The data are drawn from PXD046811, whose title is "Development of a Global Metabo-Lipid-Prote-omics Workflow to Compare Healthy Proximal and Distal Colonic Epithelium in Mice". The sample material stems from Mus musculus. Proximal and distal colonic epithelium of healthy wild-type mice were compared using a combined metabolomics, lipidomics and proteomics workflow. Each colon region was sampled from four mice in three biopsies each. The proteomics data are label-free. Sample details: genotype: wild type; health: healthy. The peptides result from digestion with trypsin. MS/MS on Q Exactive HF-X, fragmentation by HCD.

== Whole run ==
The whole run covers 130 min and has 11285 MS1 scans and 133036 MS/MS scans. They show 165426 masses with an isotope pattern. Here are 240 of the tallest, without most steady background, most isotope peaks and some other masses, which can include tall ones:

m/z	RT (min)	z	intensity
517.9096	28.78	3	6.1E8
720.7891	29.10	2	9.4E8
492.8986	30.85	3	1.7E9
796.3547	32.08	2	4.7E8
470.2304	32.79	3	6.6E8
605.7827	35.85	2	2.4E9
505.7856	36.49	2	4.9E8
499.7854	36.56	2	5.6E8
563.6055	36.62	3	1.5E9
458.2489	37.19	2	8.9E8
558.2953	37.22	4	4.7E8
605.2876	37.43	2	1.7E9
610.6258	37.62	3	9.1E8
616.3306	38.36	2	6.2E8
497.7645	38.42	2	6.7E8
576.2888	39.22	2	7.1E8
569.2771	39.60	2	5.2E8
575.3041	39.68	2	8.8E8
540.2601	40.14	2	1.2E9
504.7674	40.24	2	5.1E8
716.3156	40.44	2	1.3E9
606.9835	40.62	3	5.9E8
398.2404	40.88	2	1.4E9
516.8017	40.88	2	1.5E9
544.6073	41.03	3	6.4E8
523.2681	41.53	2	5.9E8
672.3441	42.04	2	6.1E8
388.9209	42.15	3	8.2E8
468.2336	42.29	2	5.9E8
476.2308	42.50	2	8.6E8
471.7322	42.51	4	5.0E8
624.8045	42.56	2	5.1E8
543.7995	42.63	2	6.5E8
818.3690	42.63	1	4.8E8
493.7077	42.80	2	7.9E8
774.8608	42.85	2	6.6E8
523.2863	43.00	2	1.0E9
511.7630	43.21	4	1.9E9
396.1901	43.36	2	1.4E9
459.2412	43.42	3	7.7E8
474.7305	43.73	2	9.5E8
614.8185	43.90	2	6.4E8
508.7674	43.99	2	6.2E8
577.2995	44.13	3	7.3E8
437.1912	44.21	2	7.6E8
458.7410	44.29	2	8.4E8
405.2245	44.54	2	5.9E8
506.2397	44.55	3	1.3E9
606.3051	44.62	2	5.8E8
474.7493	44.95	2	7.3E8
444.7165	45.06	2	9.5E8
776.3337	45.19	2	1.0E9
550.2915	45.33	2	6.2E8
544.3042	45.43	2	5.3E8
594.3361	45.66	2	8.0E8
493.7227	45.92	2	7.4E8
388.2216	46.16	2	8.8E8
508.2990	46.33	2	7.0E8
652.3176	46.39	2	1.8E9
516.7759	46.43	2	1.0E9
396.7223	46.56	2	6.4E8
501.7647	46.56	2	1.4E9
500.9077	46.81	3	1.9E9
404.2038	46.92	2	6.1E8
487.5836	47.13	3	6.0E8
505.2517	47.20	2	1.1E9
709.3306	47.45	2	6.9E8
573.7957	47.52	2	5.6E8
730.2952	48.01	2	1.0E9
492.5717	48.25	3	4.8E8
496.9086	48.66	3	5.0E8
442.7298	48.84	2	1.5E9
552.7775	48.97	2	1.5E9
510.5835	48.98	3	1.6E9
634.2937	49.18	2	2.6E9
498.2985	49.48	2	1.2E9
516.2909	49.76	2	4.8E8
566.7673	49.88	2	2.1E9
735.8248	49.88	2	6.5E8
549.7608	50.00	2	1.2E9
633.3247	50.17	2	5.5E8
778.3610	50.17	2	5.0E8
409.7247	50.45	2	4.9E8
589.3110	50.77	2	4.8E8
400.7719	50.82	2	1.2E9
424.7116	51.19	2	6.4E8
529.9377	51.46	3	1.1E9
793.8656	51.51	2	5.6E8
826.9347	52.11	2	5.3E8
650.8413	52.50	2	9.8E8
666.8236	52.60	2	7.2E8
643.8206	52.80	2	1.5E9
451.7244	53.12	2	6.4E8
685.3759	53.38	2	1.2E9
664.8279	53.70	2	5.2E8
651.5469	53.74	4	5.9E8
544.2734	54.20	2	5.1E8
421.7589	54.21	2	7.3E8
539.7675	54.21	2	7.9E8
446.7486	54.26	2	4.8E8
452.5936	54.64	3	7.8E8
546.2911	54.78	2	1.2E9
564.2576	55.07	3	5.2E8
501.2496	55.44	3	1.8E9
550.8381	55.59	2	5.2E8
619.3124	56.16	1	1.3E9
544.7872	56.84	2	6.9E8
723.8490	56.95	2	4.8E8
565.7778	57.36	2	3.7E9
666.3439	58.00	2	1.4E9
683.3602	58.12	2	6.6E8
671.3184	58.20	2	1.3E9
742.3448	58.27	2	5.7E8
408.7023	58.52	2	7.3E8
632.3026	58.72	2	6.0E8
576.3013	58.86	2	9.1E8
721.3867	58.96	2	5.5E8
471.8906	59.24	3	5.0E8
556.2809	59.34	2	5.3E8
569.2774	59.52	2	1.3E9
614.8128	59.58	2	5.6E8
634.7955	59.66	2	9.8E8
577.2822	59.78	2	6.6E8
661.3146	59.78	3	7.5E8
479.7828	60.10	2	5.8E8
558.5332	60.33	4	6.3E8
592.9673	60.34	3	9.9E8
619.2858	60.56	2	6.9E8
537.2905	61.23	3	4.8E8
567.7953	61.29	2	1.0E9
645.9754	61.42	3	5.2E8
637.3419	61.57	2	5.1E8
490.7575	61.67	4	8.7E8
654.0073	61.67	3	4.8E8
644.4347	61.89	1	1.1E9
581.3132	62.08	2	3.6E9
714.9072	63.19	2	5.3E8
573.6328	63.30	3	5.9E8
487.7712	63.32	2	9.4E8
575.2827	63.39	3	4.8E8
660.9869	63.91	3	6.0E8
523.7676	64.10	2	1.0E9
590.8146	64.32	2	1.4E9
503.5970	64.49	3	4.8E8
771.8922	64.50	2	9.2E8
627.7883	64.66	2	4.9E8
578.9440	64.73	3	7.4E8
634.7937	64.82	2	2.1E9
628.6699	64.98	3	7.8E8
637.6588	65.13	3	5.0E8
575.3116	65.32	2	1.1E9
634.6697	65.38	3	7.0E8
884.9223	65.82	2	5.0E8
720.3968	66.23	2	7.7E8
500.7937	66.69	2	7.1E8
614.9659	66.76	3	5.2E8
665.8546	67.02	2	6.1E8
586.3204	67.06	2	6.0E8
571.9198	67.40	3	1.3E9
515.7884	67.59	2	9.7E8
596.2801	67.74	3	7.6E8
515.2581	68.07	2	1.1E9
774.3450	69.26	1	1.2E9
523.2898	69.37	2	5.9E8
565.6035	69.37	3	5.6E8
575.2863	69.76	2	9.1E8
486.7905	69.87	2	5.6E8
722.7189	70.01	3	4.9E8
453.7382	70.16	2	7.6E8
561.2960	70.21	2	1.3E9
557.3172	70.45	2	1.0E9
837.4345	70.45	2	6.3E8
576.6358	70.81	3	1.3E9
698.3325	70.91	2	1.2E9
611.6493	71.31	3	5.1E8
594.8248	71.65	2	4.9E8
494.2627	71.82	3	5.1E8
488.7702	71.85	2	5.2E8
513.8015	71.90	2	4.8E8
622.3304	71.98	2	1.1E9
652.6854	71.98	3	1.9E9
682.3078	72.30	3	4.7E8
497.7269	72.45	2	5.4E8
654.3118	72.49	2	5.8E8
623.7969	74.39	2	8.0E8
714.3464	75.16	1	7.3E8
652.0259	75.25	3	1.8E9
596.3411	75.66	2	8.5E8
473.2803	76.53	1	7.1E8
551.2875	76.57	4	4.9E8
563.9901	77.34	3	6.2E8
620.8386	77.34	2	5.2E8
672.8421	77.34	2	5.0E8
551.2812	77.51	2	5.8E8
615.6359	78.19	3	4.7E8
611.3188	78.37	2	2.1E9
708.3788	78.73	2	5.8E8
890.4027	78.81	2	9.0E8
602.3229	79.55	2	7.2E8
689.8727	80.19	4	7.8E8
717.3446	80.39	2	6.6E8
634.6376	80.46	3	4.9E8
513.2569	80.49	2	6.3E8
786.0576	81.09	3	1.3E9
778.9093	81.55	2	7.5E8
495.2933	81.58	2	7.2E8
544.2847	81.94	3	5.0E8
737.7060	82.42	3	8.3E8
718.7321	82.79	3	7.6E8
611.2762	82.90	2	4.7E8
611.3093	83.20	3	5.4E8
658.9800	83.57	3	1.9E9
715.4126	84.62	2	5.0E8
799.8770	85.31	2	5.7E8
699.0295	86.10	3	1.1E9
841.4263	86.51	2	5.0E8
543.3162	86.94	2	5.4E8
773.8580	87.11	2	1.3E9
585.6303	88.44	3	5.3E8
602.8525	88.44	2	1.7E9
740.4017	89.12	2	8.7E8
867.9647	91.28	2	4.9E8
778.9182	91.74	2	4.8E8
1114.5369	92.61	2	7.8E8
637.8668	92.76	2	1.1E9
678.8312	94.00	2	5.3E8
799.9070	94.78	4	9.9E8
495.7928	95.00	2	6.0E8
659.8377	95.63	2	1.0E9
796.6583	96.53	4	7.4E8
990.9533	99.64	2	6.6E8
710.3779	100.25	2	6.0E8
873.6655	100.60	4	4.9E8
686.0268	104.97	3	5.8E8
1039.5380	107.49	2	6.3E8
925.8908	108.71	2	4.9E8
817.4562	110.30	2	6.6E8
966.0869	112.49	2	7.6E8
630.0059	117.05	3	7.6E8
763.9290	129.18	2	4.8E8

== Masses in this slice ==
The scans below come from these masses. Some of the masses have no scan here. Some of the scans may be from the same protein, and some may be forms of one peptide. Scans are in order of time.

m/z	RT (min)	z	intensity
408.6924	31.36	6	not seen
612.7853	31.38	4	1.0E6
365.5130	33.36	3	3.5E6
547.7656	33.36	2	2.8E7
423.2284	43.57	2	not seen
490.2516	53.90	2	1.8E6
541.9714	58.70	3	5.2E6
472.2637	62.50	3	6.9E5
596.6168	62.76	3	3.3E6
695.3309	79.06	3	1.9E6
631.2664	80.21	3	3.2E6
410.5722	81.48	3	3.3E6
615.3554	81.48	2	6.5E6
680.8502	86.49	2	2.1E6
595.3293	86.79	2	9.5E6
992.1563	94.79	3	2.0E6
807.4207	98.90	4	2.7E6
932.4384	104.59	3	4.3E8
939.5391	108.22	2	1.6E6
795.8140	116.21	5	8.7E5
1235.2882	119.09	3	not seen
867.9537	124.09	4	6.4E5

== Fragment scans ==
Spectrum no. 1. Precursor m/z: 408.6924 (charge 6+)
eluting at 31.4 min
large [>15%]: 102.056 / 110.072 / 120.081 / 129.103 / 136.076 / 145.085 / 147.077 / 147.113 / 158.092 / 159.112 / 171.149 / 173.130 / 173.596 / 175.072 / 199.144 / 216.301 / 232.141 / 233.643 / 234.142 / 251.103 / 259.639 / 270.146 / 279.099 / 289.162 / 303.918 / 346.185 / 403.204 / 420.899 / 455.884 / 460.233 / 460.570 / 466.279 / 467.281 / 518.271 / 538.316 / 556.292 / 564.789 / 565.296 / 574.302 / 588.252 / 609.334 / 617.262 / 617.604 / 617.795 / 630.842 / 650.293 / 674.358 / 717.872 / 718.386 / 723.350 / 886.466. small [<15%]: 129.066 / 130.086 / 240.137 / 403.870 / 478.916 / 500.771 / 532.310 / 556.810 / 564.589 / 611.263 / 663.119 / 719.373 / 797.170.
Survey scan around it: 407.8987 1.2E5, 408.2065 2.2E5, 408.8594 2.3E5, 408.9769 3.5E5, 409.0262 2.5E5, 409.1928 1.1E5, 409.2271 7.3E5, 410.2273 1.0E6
Ranked matches:
1. VSTHDQELGHLNNHHNGGPGGGGR: 60%
From: EMILIN-1 (Emilin1, Q99K41), if the peptide is right
Fragment assignments:
m/z 102.056: Imm-E
m/z 110.072: Imm-H
m/z 145.085: y3++
m/z 158.092: y1-NH3
m/z 159.112: a2
m/z 173.596: y4++
m/z 232.141: y2
m/z 270.146: b3-H2O
m/z 289.162: y3
m/z 346.185: y4
m/z 403.204: y5
m/z 650.293: b6-H2O
m/z 723.350: b13++

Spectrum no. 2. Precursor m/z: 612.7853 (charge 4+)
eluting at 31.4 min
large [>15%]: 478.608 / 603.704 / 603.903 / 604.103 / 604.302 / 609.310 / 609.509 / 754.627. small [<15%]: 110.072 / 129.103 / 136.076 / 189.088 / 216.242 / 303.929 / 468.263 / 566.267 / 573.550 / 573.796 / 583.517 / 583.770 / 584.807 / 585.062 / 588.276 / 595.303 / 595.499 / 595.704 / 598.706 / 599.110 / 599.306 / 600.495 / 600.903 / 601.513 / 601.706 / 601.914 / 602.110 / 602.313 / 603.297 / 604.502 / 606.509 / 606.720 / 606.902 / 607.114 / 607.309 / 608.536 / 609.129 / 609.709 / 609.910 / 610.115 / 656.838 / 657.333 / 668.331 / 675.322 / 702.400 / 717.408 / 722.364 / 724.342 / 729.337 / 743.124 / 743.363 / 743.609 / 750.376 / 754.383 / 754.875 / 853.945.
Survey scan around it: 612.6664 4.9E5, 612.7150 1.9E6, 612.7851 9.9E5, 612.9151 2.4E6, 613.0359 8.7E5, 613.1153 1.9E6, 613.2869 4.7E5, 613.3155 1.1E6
Ranked matches: unidentified

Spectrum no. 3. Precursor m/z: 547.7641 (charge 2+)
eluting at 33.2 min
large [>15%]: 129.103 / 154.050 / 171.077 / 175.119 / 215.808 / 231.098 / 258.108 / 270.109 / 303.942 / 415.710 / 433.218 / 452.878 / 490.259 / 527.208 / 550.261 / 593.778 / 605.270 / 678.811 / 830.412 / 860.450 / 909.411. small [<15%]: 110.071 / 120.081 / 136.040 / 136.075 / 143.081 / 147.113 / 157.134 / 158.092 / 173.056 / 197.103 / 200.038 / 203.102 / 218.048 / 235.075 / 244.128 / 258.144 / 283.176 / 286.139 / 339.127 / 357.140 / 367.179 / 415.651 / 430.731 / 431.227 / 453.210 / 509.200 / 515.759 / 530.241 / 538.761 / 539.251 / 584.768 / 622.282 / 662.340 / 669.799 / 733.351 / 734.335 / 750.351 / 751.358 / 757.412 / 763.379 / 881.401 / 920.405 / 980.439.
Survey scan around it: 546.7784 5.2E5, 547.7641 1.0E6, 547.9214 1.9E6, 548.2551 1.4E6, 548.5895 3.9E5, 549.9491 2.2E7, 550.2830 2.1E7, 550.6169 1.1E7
Ranked matches:
1. GRFEDVSER: 90%
From: Glutathione synthetase (Gss, P51855)
Fragment assignments:
m/z 120.081: Imm-F
m/z 158.092: y1-NH3
m/z 175.119: y1
m/z 197.103: b2-NH3
m/z 490.259: y4
m/z 538.761: parent-H2O++
m/z 539.251: parent-NH3++
m/z 605.270: b5
m/z 734.335: y6
m/z 881.401: y7
m/z 920.405: b8

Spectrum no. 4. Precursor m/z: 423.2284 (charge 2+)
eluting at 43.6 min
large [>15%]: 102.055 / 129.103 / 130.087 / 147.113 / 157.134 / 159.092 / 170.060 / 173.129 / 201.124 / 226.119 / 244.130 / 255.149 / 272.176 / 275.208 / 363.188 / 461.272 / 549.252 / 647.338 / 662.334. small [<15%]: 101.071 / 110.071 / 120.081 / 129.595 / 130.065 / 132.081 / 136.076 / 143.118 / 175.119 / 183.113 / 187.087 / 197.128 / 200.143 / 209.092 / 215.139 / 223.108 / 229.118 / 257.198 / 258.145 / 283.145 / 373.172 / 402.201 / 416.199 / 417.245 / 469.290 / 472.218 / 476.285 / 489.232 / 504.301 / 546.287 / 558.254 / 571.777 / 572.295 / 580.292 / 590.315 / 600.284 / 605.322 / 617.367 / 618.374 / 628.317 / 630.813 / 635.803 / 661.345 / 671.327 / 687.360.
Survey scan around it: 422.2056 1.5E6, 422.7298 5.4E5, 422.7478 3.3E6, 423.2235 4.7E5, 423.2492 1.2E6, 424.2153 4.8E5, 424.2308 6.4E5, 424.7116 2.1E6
Ranked matches: unidentified

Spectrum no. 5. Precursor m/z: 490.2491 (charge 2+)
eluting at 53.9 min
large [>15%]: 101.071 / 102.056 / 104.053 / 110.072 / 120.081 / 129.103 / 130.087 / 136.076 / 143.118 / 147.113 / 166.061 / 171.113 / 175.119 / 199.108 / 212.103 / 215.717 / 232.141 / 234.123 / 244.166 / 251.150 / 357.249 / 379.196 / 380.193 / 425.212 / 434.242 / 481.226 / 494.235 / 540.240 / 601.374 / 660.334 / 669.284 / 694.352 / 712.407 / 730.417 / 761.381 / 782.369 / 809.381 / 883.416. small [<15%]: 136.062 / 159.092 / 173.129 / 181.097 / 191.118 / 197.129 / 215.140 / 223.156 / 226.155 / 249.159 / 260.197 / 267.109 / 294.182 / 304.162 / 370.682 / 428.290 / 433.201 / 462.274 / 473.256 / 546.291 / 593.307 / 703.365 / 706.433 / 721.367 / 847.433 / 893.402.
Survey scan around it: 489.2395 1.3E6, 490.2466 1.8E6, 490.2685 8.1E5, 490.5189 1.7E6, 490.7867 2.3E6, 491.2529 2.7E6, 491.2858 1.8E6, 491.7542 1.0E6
Ranked matches:
1. AVDTVFN[+0.9840]GR: 98%
From: EMILIN-1 (Emilin1, Q99K41)
Fragment assignments:
m/z 120.081: Imm-F
m/z 143.118: a2
m/z 171.113: b2
m/z 175.119: y1
m/z 232.141: y2
m/z 494.235: y4
m/z 593.307: y5
m/z 694.352: y6
m/z 809.381: y7

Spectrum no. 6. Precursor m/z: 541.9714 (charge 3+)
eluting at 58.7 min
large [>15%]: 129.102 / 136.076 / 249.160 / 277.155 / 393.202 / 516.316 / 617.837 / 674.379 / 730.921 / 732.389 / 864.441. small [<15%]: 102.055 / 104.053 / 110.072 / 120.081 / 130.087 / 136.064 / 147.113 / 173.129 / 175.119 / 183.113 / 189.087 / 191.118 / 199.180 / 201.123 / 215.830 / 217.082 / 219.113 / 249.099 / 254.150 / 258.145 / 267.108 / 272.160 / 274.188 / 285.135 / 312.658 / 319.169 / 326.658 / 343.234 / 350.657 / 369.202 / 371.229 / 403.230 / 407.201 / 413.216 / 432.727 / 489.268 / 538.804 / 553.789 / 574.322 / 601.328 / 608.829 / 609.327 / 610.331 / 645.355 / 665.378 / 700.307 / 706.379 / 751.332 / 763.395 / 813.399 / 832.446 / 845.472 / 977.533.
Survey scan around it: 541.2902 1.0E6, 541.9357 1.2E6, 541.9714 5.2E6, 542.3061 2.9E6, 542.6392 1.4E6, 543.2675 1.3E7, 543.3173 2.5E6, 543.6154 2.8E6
Ranked matches:
1. YLLSAVLTGHRHEK: 99%
From: EMILIN-1 (Emilin1, Q99K41)
Fragment assignments:
m/z 102.055: Imm-E
m/z 110.072: Imm-H
m/z 129.102: y1-H2O
m/z 130.087: y1-NH3
m/z 136.076: Imm-Y
m/z 147.113: y1
m/z 173.129: internal LS-CO
m/z 183.113: internal LS-H2O
m/z 201.123: internal LS
m/z 249.099: internal HE-H2O
m/z 249.160: a2
m/z 254.150: internal LSA-H2O
m/z 258.145: y2-H2O
m/z 267.108: internal HE
m/z 272.160: internal LSA
m/z 277.155: b2
m/z 371.229: internal LSAV
m/z 413.216: y3
m/z 432.727: y7++
m/z 489.268: y8++
m/z 538.804: y9++
m/z 574.322: y10++
m/z 608.829: y11-H2O++
m/z 609.327: y11-NH3++
m/z 617.837: y11++
m/z 665.378: y12-H2O++
m/z 674.379: y12++
m/z 706.379: y5
m/z 730.921: y13++
m/z 763.395: y6
m/z 864.441: y7
m/z 977.533: y8

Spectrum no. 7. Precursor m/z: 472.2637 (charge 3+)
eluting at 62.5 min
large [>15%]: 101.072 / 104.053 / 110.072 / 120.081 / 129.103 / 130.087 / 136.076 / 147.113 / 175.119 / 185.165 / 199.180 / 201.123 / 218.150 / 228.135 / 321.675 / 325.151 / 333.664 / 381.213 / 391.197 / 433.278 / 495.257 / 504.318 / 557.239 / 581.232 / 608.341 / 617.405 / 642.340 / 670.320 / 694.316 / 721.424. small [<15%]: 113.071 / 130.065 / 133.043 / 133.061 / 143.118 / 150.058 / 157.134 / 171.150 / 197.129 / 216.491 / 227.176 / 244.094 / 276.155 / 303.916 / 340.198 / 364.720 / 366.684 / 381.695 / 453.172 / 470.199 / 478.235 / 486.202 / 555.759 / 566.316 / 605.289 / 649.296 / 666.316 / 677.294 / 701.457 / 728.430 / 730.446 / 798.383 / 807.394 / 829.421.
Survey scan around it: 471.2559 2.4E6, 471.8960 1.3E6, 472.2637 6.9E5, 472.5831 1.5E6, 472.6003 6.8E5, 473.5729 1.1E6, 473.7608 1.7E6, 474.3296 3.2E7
Ranked matches:
1. C[+57.0215]PDIAIQLAGTKK: 99%
From: Glutathione synthetase (Gss, P51855)
Fragment assignments:
m/z 101.072: Imm-Q
m/z 129.103: y1-H2O
m/z 130.087: y1-NH3
m/z 133.043: a1
m/z 147.113: y1
m/z 364.720: y7-NH3++
m/z 433.278: y4
m/z 486.202: b4
m/z 504.318: y5
m/z 557.239: b5
m/z 617.405: y6
m/z 670.320: b6
m/z 728.430: y7-NH3
m/z 798.383: b7
Probably mixed in: AEHDQLLLNYAK (3+, m/z 472.25): y2 218.150, y3 381.213, b4 453.172, y4 495.257, b5 581.232, y5 608.341, b6 694.316, y6 721.424

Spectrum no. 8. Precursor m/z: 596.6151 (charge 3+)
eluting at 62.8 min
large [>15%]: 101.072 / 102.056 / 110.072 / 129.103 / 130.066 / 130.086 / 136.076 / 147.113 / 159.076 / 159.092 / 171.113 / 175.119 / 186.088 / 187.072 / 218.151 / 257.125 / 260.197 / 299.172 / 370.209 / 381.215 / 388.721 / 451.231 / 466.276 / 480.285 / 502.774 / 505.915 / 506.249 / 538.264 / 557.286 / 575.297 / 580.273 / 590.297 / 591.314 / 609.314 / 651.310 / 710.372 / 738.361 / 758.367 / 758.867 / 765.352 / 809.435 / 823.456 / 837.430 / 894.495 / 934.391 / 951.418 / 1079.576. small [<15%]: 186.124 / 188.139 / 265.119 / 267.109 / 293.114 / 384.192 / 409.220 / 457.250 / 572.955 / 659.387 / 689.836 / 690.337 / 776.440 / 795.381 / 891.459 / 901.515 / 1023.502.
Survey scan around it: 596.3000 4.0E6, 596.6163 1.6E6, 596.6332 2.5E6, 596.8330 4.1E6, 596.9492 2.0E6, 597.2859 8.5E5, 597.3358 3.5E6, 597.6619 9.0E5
Ranked matches:
1. RMISSYVGENAEFER: 90%
From: Succinyl-CoA:3-ketoacid coenzyme A transferase 1, mitochondrial (Oxct1, Q9D0K2)
Fragment assignments:
m/z 102.056: Imm-E
m/z 136.076: Imm-Y
m/z 175.119: y1
m/z 451.231: y3
m/z 557.286: b5-H2O
m/z 575.297: b5
m/z 580.273: y4
m/z 651.310: y5
m/z 738.361: b6
m/z 765.352: y6
m/z 809.435: a7
m/z 837.430: b7
m/z 934.391: y8-NH3
m/z 951.418: y8
m/z 1023.502: b9
Probably mixed in: LGQALTEVYAK (2+, m/z 596.83): y1 147.113, b2 171.113, y2 218.151, b3 299.172, b4 370.209, y3 381.215, y4 480.285, y6 710.372, y7 823.456, y8 894.495, y10 1079.576

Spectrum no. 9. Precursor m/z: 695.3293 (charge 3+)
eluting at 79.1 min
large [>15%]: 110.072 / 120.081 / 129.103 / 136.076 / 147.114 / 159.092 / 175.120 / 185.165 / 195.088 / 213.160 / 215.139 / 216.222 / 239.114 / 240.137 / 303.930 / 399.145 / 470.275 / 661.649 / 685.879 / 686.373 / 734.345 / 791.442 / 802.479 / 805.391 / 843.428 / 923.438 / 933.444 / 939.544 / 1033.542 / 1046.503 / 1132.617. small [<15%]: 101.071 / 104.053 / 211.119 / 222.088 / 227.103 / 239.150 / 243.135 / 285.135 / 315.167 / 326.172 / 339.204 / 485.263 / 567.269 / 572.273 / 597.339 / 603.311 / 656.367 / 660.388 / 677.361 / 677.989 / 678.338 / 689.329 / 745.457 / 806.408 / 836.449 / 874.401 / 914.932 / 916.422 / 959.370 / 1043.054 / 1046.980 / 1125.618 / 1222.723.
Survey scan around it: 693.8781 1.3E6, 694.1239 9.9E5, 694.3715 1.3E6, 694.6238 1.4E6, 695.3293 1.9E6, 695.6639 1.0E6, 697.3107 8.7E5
Ranked matches:
1. THC[+57.0215]C[+57.0215]LTDAWHGGSSLLLR: 90%
From: Cytosolic endo-beta-N-acetylglucosaminidase (Engase, Q8BX80)
Fragment assignments:
m/z 110.072: Imm-H
m/z 159.092: Imm-W
m/z 175.120: y1
m/z 211.119: a2
m/z 239.114: b2
m/z 399.145: b3
m/z 470.275: y9++
m/z 661.649: y17+++
m/z 689.329: parent-H2O+++
m/z 745.457: y7
m/z 802.479: y8
m/z 843.428: y15++
m/z 914.932: y16-NH3++
m/z 923.438: y16++
m/z 939.544: y9
m/z 959.370: b8
m/z 1125.618: y10

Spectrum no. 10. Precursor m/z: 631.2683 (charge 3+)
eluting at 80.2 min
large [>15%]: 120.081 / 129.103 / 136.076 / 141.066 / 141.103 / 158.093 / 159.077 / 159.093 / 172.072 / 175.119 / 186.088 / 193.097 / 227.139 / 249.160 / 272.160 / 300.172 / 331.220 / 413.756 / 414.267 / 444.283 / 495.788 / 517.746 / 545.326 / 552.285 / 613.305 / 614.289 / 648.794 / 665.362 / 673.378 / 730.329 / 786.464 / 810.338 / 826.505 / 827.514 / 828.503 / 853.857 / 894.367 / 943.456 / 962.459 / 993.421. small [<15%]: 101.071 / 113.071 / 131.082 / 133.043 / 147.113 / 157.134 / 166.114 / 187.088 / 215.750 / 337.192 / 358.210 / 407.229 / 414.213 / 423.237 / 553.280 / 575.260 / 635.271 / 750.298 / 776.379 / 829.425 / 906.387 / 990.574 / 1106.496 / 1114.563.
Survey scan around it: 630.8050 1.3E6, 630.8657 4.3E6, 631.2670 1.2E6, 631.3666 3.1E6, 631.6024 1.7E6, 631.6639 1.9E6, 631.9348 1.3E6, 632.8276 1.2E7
Ranked matches:
1. NASC[+57.0215]YFDIEWC[+57.0215]DRR: 99%
From: Fascin (Fscn1, Q61553)
Fragment assignments:
m/z 120.081: Imm-F
m/z 133.043: Imm-C(cam)
m/z 136.076: Imm-Y
m/z 158.093: a2
m/z 159.093: Imm-W
m/z 166.114: y2++
m/z 175.119: y1
m/z 186.088: b2
m/z 331.220: y2
m/z 517.746: y7++
m/z 575.260: y8++
m/z 648.794: y9++
m/z 730.329: y10++
m/z 810.338: y11++
m/z 853.857: y12++
Probably mixed in: RLFQQILSGVDYC[+57.0215]HR (3+, m/z 631.33): y4 635.271, b5 673.378, y5 750.298, b6 786.464, y7 906.387, y8 993.421

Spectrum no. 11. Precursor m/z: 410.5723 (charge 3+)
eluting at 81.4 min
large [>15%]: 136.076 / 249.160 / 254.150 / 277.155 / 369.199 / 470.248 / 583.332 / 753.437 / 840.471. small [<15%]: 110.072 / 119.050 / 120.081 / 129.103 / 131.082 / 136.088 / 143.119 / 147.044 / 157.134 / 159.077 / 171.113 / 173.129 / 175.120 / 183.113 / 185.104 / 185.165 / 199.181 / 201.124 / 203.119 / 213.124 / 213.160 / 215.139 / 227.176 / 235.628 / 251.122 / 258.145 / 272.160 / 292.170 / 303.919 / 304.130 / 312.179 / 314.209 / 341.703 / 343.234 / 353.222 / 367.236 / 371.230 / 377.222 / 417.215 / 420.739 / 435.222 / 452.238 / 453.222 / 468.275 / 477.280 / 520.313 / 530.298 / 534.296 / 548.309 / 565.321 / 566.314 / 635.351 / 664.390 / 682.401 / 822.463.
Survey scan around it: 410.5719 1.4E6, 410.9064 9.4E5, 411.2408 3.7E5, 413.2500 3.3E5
Compared with scan 6, the neutral mass is about 394.20 Da lighter. Recurring here: scan 6's b2. Moved by the same mass, divided by the ion's charge: scan 6's y5 to 312.179 (y2 here), y6 to 369.199 (y3 here), y7 to 470.248 (y4 here), y7++ to 235.628 (y4++ here), y8 to 583.332 (y5 here).
Ranked matches:
1. YLLSAVLTGHR: 99%
From: EMILIN-1 (Emilin1, Q99K41)
Fragment assignments:
m/z 110.072: Imm-H
m/z 131.082: internal SA-CO
m/z 136.076: Imm-Y
m/z 143.119: internal AV-CO
m/z 159.077: internal SA
m/z 171.113: internal AV
m/z 173.129: internal LS-CO
m/z 175.120: y1
m/z 183.113: internal LS-H2O
m/z 185.104: y3++
m/z 185.165: internal VL-CO
m/z 199.181: internal LL-CO
m/z 201.124: internal LS
m/z 213.160: internal VL
m/z 215.139: internal LT
m/z 227.176: internal LL
m/z 235.628: y4++
m/z 249.160: a2
m/z 254.150: internal LSA-H2O
m/z 258.145: internal SAV
m/z 272.160: internal LSA
m/z 277.155: b2
m/z 292.170: y5++
m/z 312.179: y2
m/z 314.209: internal LLS
m/z 341.703: y6++
m/z 369.199: y3
m/z 371.230: internal LSAV
m/z 377.222: y7++
m/z 420.739: y8++
m/z 452.238: y4-H2O
m/z 453.222: y4-NH3
m/z 468.275: y9-H2O++
m/z 470.248: y4
m/z 520.313: a5
m/z 530.298: b5-H2O
m/z 548.309: b5
m/z 565.321: y5-H2O
m/z 583.332: y5
m/z 664.390: y6-H2O
m/z 682.401: y6
m/z 753.437: y7
m/z 822.463: y8-H2O
m/z 840.471: y8

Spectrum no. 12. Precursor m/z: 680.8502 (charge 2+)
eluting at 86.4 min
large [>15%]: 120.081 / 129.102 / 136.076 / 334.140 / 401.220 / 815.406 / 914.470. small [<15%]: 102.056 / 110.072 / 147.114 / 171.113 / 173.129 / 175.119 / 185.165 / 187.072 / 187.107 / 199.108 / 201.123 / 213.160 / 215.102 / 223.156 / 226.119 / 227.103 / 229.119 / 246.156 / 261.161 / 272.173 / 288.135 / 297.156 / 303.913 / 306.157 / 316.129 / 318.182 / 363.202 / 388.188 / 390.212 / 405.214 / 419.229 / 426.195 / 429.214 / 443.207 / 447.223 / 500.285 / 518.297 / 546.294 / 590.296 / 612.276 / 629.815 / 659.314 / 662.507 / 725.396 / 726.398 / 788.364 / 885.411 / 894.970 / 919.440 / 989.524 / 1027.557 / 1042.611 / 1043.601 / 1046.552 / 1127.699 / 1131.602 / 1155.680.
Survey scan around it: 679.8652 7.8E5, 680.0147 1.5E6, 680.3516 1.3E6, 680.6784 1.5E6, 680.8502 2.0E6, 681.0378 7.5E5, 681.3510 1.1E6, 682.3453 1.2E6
Ranked matches:
1. EGFLVPQAEWGK: 99%
From: Cytosolic endo-beta-N-acetylglucosaminidase (Engase, Q8BX80)
Fragment assignments:
m/z 102.056: a1
m/z 120.081: Imm-F
m/z 129.102: y1-H2O
m/z 147.114: y1
m/z 185.165: internal LV-CO
m/z 187.072: b2
m/z 187.107: y2-NH3
m/z 213.160: internal LV
m/z 226.119: internal PQ
m/z 261.161: internal FL
m/z 297.156: internal PQA
m/z 316.129: b3-H2O
m/z 318.182: internal GFL
m/z 334.140: b3
m/z 390.212: y3
m/z 419.229: a4
m/z 429.214: b4-H2O
m/z 447.223: b4
m/z 518.297: a5
m/z 546.294: b5
m/z 590.296: y5
m/z 612.276: internal PQAEW
m/z 815.406: y7
m/z 914.470: y8
m/z 1027.557: y9

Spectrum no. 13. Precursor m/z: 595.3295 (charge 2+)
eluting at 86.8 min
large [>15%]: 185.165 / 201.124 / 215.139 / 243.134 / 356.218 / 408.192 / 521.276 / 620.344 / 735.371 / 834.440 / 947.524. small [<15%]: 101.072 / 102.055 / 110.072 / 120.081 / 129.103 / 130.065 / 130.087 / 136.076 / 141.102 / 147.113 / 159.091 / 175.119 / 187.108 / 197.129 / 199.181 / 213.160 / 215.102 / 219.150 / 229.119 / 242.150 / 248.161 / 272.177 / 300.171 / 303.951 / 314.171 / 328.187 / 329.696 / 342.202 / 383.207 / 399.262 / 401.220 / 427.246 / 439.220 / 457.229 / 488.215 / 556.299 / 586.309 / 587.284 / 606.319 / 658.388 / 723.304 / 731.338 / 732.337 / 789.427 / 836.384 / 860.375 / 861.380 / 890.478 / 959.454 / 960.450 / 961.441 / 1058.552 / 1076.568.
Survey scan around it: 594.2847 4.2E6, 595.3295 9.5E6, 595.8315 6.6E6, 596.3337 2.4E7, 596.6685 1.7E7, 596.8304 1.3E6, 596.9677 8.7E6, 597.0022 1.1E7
Ranked matches:
1. IELVDVIC[+57.0215]TK: 99%
From: Cadherin-related family member 2 (Cdhr2, E9Q7P9)
Fragment assignments:
m/z 102.055: Imm-E
m/z 129.103: y1-H2O
m/z 130.087: y1-NH3
m/z 147.113: y1
m/z 185.165: internal LV-CO
m/z 187.108: internal VD-CO
m/z 213.160: internal LV
m/z 215.102: internal VD
m/z 215.139: a2
m/z 243.134: b2
m/z 248.161: y2
m/z 314.171: internal VDV
m/z 328.187: internal LVD
m/z 342.202: internal ELV
m/z 356.218: b3
m/z 408.192: y3
m/z 457.229: internal ELVD
m/z 488.215: internal DVIC[+57.0215]
m/z 521.276: y4
m/z 620.344: y5
m/z 735.371: y6
m/z 834.440: y7
m/z 947.524: y8
m/z 1058.552: y9-H2O
m/z 1076.568: y9

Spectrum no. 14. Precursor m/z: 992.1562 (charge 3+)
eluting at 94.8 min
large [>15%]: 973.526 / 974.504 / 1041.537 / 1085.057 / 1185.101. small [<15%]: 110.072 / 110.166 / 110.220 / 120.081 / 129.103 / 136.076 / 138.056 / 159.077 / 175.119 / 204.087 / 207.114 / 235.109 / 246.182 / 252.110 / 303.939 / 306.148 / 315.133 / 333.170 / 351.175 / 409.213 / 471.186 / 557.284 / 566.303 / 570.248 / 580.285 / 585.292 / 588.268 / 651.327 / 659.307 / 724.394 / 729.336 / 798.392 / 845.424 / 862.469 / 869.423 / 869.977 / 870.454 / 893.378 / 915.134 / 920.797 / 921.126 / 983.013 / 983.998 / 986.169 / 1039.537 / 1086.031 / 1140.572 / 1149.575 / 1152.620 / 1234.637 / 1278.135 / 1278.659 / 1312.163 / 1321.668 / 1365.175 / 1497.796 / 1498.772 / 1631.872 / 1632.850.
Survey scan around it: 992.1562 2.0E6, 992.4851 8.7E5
Ranked matches:
1. TGSSSSVAESPETEKPTFLGLAFANQYR: 99%
From: Cytosolic endo-beta-N-acetylglucosaminidase (Engase, Q8BX80)
Fragment assignments:
m/z 120.081: Imm-F
m/z 136.076: Imm-Y
m/z 159.077: b2
m/z 175.119: y1
m/z 315.133: b4-H2O
m/z 580.285: y4
m/z 585.292: internal PETEK
m/z 588.268: b7-H2O
m/z 651.327: y5
m/z 659.307: b8-H2O
m/z 798.392: y6
m/z 869.423: y7
m/z 893.378: b10
m/z 983.998: y17-H2O++
m/z 1039.537: y9
m/z 1041.537: y18++
m/z 1085.057: y19++
m/z 1140.572: y20-H2O++
m/z 1149.575: y20++
m/z 1152.620: y10
m/z 1185.101: y21++
m/z 1234.637: y22++
m/z 1278.135: y23++
m/z 1321.668: y24++
m/z 1365.175: y25++
m/z 1497.796: y13

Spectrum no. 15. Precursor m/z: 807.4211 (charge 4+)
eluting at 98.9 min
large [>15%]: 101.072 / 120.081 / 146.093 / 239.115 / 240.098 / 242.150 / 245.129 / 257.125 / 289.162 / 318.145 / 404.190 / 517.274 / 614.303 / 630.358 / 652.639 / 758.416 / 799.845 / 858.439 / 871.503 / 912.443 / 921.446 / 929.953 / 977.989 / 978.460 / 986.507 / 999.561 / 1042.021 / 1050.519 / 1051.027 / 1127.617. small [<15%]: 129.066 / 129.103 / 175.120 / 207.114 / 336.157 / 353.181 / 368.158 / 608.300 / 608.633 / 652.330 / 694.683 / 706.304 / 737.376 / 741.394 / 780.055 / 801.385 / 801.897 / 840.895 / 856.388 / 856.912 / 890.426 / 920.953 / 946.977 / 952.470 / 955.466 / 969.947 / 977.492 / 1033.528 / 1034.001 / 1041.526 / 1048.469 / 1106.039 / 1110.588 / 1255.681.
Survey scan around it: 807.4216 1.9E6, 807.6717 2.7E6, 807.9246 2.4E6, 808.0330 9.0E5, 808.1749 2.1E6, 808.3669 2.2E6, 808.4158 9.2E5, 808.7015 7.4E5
Ranked matches:
1. QQPADAAARPGVHETLSEIQQQLQLLDNR: 90%
From: EMILIN-1 (Emilin1, Q99K41)
Fragment assignments:
m/z 101.072: a1
m/z 175.120: y1
m/z 239.115: b2-H2O
m/z 240.098: b2-NH3
m/z 242.150: internal IQ
m/z 257.125: b2
m/z 289.162: y2
m/z 368.158: internal HET
m/z 404.190: y3
m/z 517.274: y4
m/z 630.358: y5
m/z 741.394: y6-NH3
m/z 758.416: y6
m/z 871.503: y7
m/z 920.953: b18-H2O++
m/z 921.446: b18-NH3++
m/z 929.953: b18++
m/z 977.492: b19-H2O++
m/z 977.989: b19-NH3++
m/z 986.507: b19++
m/z 999.561: y8
m/z 1041.526: b20-H2O++
m/z 1042.021: b20-NH3++
m/z 1106.039: b21-NH3++
m/z 1110.588: y9-NH3
m/z 1127.617: y9
m/z 1255.681: y10

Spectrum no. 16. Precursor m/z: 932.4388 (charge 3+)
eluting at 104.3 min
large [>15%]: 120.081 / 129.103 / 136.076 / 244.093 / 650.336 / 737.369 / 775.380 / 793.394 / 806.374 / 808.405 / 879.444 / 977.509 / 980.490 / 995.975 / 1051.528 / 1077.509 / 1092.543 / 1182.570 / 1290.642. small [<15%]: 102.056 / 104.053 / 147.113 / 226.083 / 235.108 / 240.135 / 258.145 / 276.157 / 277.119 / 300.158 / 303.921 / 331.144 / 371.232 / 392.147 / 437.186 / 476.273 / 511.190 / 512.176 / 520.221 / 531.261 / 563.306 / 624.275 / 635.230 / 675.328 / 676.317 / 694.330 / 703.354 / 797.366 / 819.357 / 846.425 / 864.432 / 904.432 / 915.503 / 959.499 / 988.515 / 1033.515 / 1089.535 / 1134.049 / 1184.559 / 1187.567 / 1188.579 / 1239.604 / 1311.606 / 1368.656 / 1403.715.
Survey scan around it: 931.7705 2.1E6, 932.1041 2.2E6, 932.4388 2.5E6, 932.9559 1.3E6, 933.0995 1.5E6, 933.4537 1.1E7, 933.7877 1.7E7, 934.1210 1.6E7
Ranked matches:
1. EGGGNNLYGEEMVQALEQLKDSEER: 60%
From: Glutathione synthetase (Gss, P51855), if the peptide is right
Fragment assignments:
m/z 102.056: a1
m/z 104.053: Imm-M
m/z 136.076: Imm-Y
m/z 226.083: b3-H2O
m/z 244.093: b3
m/z 511.190: b6-H2O
m/z 512.176: b6-NH3
m/z 624.275: b7-H2O
m/z 650.336: y11-H2O++
m/z 995.975: y17++
m/z 1077.509: y18++
m/z 1134.049: y19++
m/z 1182.570: y20-NH3++
Probably mixed in: EKLC[+57.0215]YVALDFENEMATAASSSSLEK (3+, m/z 931.77): y1 147.113, b2 258.145, y2 276.157, b3 371.232, y4 476.273, b4 531.261, y5 563.306, y7 737.369, b6 793.394, y8 808.405, b7 864.432, y9 879.444, b8 977.509, y10 980.490, y11 1051.528, b9 1092.543, b10 1239.604, y13 1311.606, b11 1368.656

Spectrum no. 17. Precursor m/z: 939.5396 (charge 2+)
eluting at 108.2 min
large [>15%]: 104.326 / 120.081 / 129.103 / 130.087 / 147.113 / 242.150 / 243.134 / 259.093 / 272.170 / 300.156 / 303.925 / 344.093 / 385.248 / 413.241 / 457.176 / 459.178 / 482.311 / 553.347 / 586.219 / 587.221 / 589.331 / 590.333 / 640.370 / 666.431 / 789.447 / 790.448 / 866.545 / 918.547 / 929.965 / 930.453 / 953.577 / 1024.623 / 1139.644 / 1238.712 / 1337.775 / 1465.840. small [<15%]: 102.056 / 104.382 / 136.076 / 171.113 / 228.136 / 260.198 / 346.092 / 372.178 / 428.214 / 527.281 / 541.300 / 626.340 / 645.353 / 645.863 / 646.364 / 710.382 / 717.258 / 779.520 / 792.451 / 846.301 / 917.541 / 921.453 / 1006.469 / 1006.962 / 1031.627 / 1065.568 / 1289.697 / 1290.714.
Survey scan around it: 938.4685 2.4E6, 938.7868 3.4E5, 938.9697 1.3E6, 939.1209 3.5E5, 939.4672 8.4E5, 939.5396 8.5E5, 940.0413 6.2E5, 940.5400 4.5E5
Ranked matches:
1. LGEIQVVDASSLLAPLPR: 99%
From: Cytosolic endo-beta-N-acetylglucosaminidase (Engase, Q8BX80)
Fragment assignments:
m/z 102.056: Imm-E
m/z 171.113: b2
m/z 228.136: internal QV
m/z 242.150: internal IQ
m/z 243.134: internal EI
m/z 272.170: y2
m/z 300.156: b3
m/z 385.248: a4
m/z 413.241: b4
m/z 428.214: internal GEIQ
m/z 482.311: y4
m/z 541.300: b5
m/z 553.347: y5
m/z 640.370: b6
m/z 666.431: y6
m/z 779.520: y7
m/z 866.545: y8
m/z 953.577: y9
m/z 1024.623: y10
m/z 1139.644: y11
m/z 1238.712: y12
m/z 1337.775: y13
m/z 1465.840: y14

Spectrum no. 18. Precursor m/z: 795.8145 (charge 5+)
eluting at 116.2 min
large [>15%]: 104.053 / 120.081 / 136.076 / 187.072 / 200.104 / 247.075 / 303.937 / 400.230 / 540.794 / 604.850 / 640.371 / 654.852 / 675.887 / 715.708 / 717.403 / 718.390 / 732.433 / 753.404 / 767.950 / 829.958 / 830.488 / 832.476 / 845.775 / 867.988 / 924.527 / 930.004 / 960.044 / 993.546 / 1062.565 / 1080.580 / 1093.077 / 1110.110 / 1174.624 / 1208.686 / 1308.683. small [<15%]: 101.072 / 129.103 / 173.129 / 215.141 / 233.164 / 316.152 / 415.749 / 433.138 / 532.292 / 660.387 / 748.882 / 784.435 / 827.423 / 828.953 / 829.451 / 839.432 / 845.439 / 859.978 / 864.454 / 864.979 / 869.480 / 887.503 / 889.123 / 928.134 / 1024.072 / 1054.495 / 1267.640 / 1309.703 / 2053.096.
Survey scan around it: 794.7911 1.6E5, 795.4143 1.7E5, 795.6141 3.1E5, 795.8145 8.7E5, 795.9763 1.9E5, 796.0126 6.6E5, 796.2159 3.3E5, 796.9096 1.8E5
Ranked matches:
1. LRATFAGLYSLDMGEEGDQAIAEALAAPSHFVLKPQR picked at isotope +2: 99%
From: Glutathione synthetase (Gss, P51855)
Fragment assignments:
m/z 101.072: Imm-Q
m/z 104.053: Imm-M
m/z 120.081: Imm-F
m/z 136.076: Imm-Y
m/z 187.072: internal GE
m/z 200.104: internal QA
m/z 247.075: internal DM
m/z 316.152: internal SLD
m/z 400.230: y3
m/z 415.749: b8++
m/z 433.138: internal DMGE
m/z 532.292: b10-NH3++
m/z 540.794: b10++
m/z 604.850: y10++
m/z 640.371: y11++
m/z 654.852: b12++
m/z 660.387: b6
m/z 675.887: y12++
m/z 717.403: b7
m/z 732.433: y13++
m/z 748.882: b14++
m/z 767.950: y14++
m/z 830.488: b8
m/z 832.476: y15++
m/z 845.439: y24+++
m/z 845.775: y24+++ iso1
m/z 867.988: y16++
m/z 889.123: y25+++
m/z 924.527: y17++
m/z 960.044: y18++
m/z 993.546: b9
m/z 1024.072: y19++
m/z 1054.495: b20-H2O++
m/z 1062.565: b10-H2O
m/z 1080.580: b10
m/z 1110.110: y21++
m/z 1174.624: y22++
m/z 1208.686: y10
m/z 1267.640: y24++
m/z 1308.683: b12

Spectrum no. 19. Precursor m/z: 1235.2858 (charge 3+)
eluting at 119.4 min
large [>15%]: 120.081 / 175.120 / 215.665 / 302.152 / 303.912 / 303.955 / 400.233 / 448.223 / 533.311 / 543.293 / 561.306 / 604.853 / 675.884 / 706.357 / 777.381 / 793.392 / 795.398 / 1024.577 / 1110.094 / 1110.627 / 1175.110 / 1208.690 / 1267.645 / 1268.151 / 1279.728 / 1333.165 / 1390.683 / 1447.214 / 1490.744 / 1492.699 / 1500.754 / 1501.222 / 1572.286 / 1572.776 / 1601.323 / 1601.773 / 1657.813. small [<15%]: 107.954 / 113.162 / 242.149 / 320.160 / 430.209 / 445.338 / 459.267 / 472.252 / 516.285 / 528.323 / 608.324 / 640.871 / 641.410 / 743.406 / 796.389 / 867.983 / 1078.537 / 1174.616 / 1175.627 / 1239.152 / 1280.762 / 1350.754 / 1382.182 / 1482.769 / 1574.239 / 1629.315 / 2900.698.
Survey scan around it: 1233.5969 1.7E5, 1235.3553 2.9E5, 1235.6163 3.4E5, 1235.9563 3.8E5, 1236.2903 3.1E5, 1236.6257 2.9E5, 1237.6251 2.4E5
Ranked matches:
1. ATFAGLYSLDMGEEGDQAIAEALAAPSHFVLKPQR: 99%
From: Glutathione synthetase (Gss, P51855)
Fragment assignments:
m/z 120.081: Imm-F
m/z 175.120: y1
m/z 242.149: internal AGL
m/z 302.152: b3-H2O
m/z 320.160: b3
m/z 400.233: y3
m/z 430.209: b5-H2O
m/z 448.223: b5
m/z 528.323: y4
m/z 533.311: a6
m/z 543.293: b6-H2O
m/z 561.306: b6
m/z 604.853: y10++
m/z 641.410: y5
m/z 675.884: y12++
m/z 706.357: b7-H2O
m/z 793.392: b8-H2O
m/z 867.983: y16++
m/z 1110.094: y21++
m/z 1174.616: y22++
m/z 1175.110: y22++ iso1
m/z 1208.690: y10
m/z 1239.152: y23++
m/z 1267.645: y24++
m/z 1268.151: y24++ iso1
m/z 1279.728: y11
m/z 1333.165: y25++
m/z 1350.754: y12
m/z 1382.182: y26-NH3++
m/z 1390.683: y26++
m/z 1447.214: y27++
m/z 1490.744: y28++
m/z 1572.286: y29++
m/z 1572.776: y29++ iso1

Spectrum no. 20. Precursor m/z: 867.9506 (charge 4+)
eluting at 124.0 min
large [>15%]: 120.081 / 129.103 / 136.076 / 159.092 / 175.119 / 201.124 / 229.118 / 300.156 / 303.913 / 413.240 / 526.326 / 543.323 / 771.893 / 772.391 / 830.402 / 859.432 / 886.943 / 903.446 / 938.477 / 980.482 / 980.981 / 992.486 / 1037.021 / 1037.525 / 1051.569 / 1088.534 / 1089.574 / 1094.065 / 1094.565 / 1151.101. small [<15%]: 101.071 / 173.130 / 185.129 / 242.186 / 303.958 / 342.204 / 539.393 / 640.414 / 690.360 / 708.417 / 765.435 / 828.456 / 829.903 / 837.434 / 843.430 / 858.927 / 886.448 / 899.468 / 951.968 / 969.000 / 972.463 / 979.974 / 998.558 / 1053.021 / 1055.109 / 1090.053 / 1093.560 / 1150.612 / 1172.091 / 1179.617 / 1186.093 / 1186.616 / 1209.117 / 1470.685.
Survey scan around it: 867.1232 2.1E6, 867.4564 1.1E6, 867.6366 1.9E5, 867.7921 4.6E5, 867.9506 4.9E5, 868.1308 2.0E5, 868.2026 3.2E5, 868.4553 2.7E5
Ranked matches:
1. TKLQDLEVANQTLKDEYDALQITFTALEEK picked at isotope +1: 90%
From: Autophagy-related protein 16-1 (Atg16l1, Q8C0J2)
Fragment assignments:
m/z 101.071: Imm-Q
m/z 120.081: Imm-F
m/z 129.103: y1-H2O
m/z 136.076: Imm-Y
m/z 690.360: y6
m/z 828.456: b7
m/z 837.434: y7
m/z 938.477: y8
m/z 998.558: b9
m/z 1051.569: y9
m/z 1053.021: b18++
m/z 1088.534: b19++
m/z 1094.565: b10-H2O
m/z 1179.617: y10
m/z 1209.117: b21++

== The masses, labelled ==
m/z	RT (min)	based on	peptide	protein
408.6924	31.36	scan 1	VSTHDQELGHLNNHHNGGPGGGGR (uncertain)	Emilin1, if the peptide is right
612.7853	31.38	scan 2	not assigned	-
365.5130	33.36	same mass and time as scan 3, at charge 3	GRFEDVSER	Gss
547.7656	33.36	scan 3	GRFEDVSER	Gss
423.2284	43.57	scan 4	not assigned	-
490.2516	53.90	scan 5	AVDTVFN[+0.9840]GR	Emilin1
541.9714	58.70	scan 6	YLLSAVLTGHRHEK	Emilin1
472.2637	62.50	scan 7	C[+57.0215]PDIAIQLAGTKK	Gss
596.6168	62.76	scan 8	RMISSYVGENAEFER	Oxct1
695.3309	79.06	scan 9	THC[+57.0215]C[+57.0215]LTDAWHGGSSLLLR	Engase
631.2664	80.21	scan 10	NASC[+57.0215]YFDIEWC[+57.0215]DRR	Fscn1
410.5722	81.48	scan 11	YLLSAVLTGHR	Emilin1
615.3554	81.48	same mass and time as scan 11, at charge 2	YLLSAVLTGHR	Emilin1
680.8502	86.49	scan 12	EGFLVPQAEWGK	Engase
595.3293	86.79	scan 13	IELVDVIC[+57.0215]TK	Cdhr2
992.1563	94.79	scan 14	TGSSSSVAESPETEKPTFLGLAFANQYR	Engase
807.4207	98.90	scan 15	QQPADAAARPGVHETLSEIQQQLQLLDNR	Emilin1
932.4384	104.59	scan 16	EGGGNNLYGEEMVQALEQLKDSEER (uncertain)	Gss, if the peptide is right
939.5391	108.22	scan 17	LGEIQVVDASSLLAPLPR	Engase
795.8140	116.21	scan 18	LRATFAGLYSLDMGEEGDQAIAEALAAPSHFVLKPQR picked at isotope +2	Gss
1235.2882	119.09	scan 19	ATFAGLYSLDMGEEGDQAIAEALAAPSHFVLKPQR	Gss
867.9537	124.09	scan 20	TKLQDLEVANQTLKDEYDALQITFTALEEK picked at isotope +1	Atg16l1

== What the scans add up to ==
- Scans 3, 7, 18 and 19: 4 peptides of Glutathione synthetase (Gss, P51855). These scans cover residues 237-245, 294-306 and 331-367 of its 474 residues. Scan 16 may belong here too.
- Scans 5, 6, 11 and 15: 4 peptides of EMILIN-1 (Emilin1, Q99K41). These scans cover residues 215-252 and 916-929 of its 1017 residues. Scan 1 may belong here too.
- Scans 9, 12, 14 and 17: 4 peptides of Cytosolic endo-beta-N-acetylglucosaminidase (Engase, Q8BX80). These scans cover residues 443-460, 592-609, 660-687 and 714-725 of its 734 residues.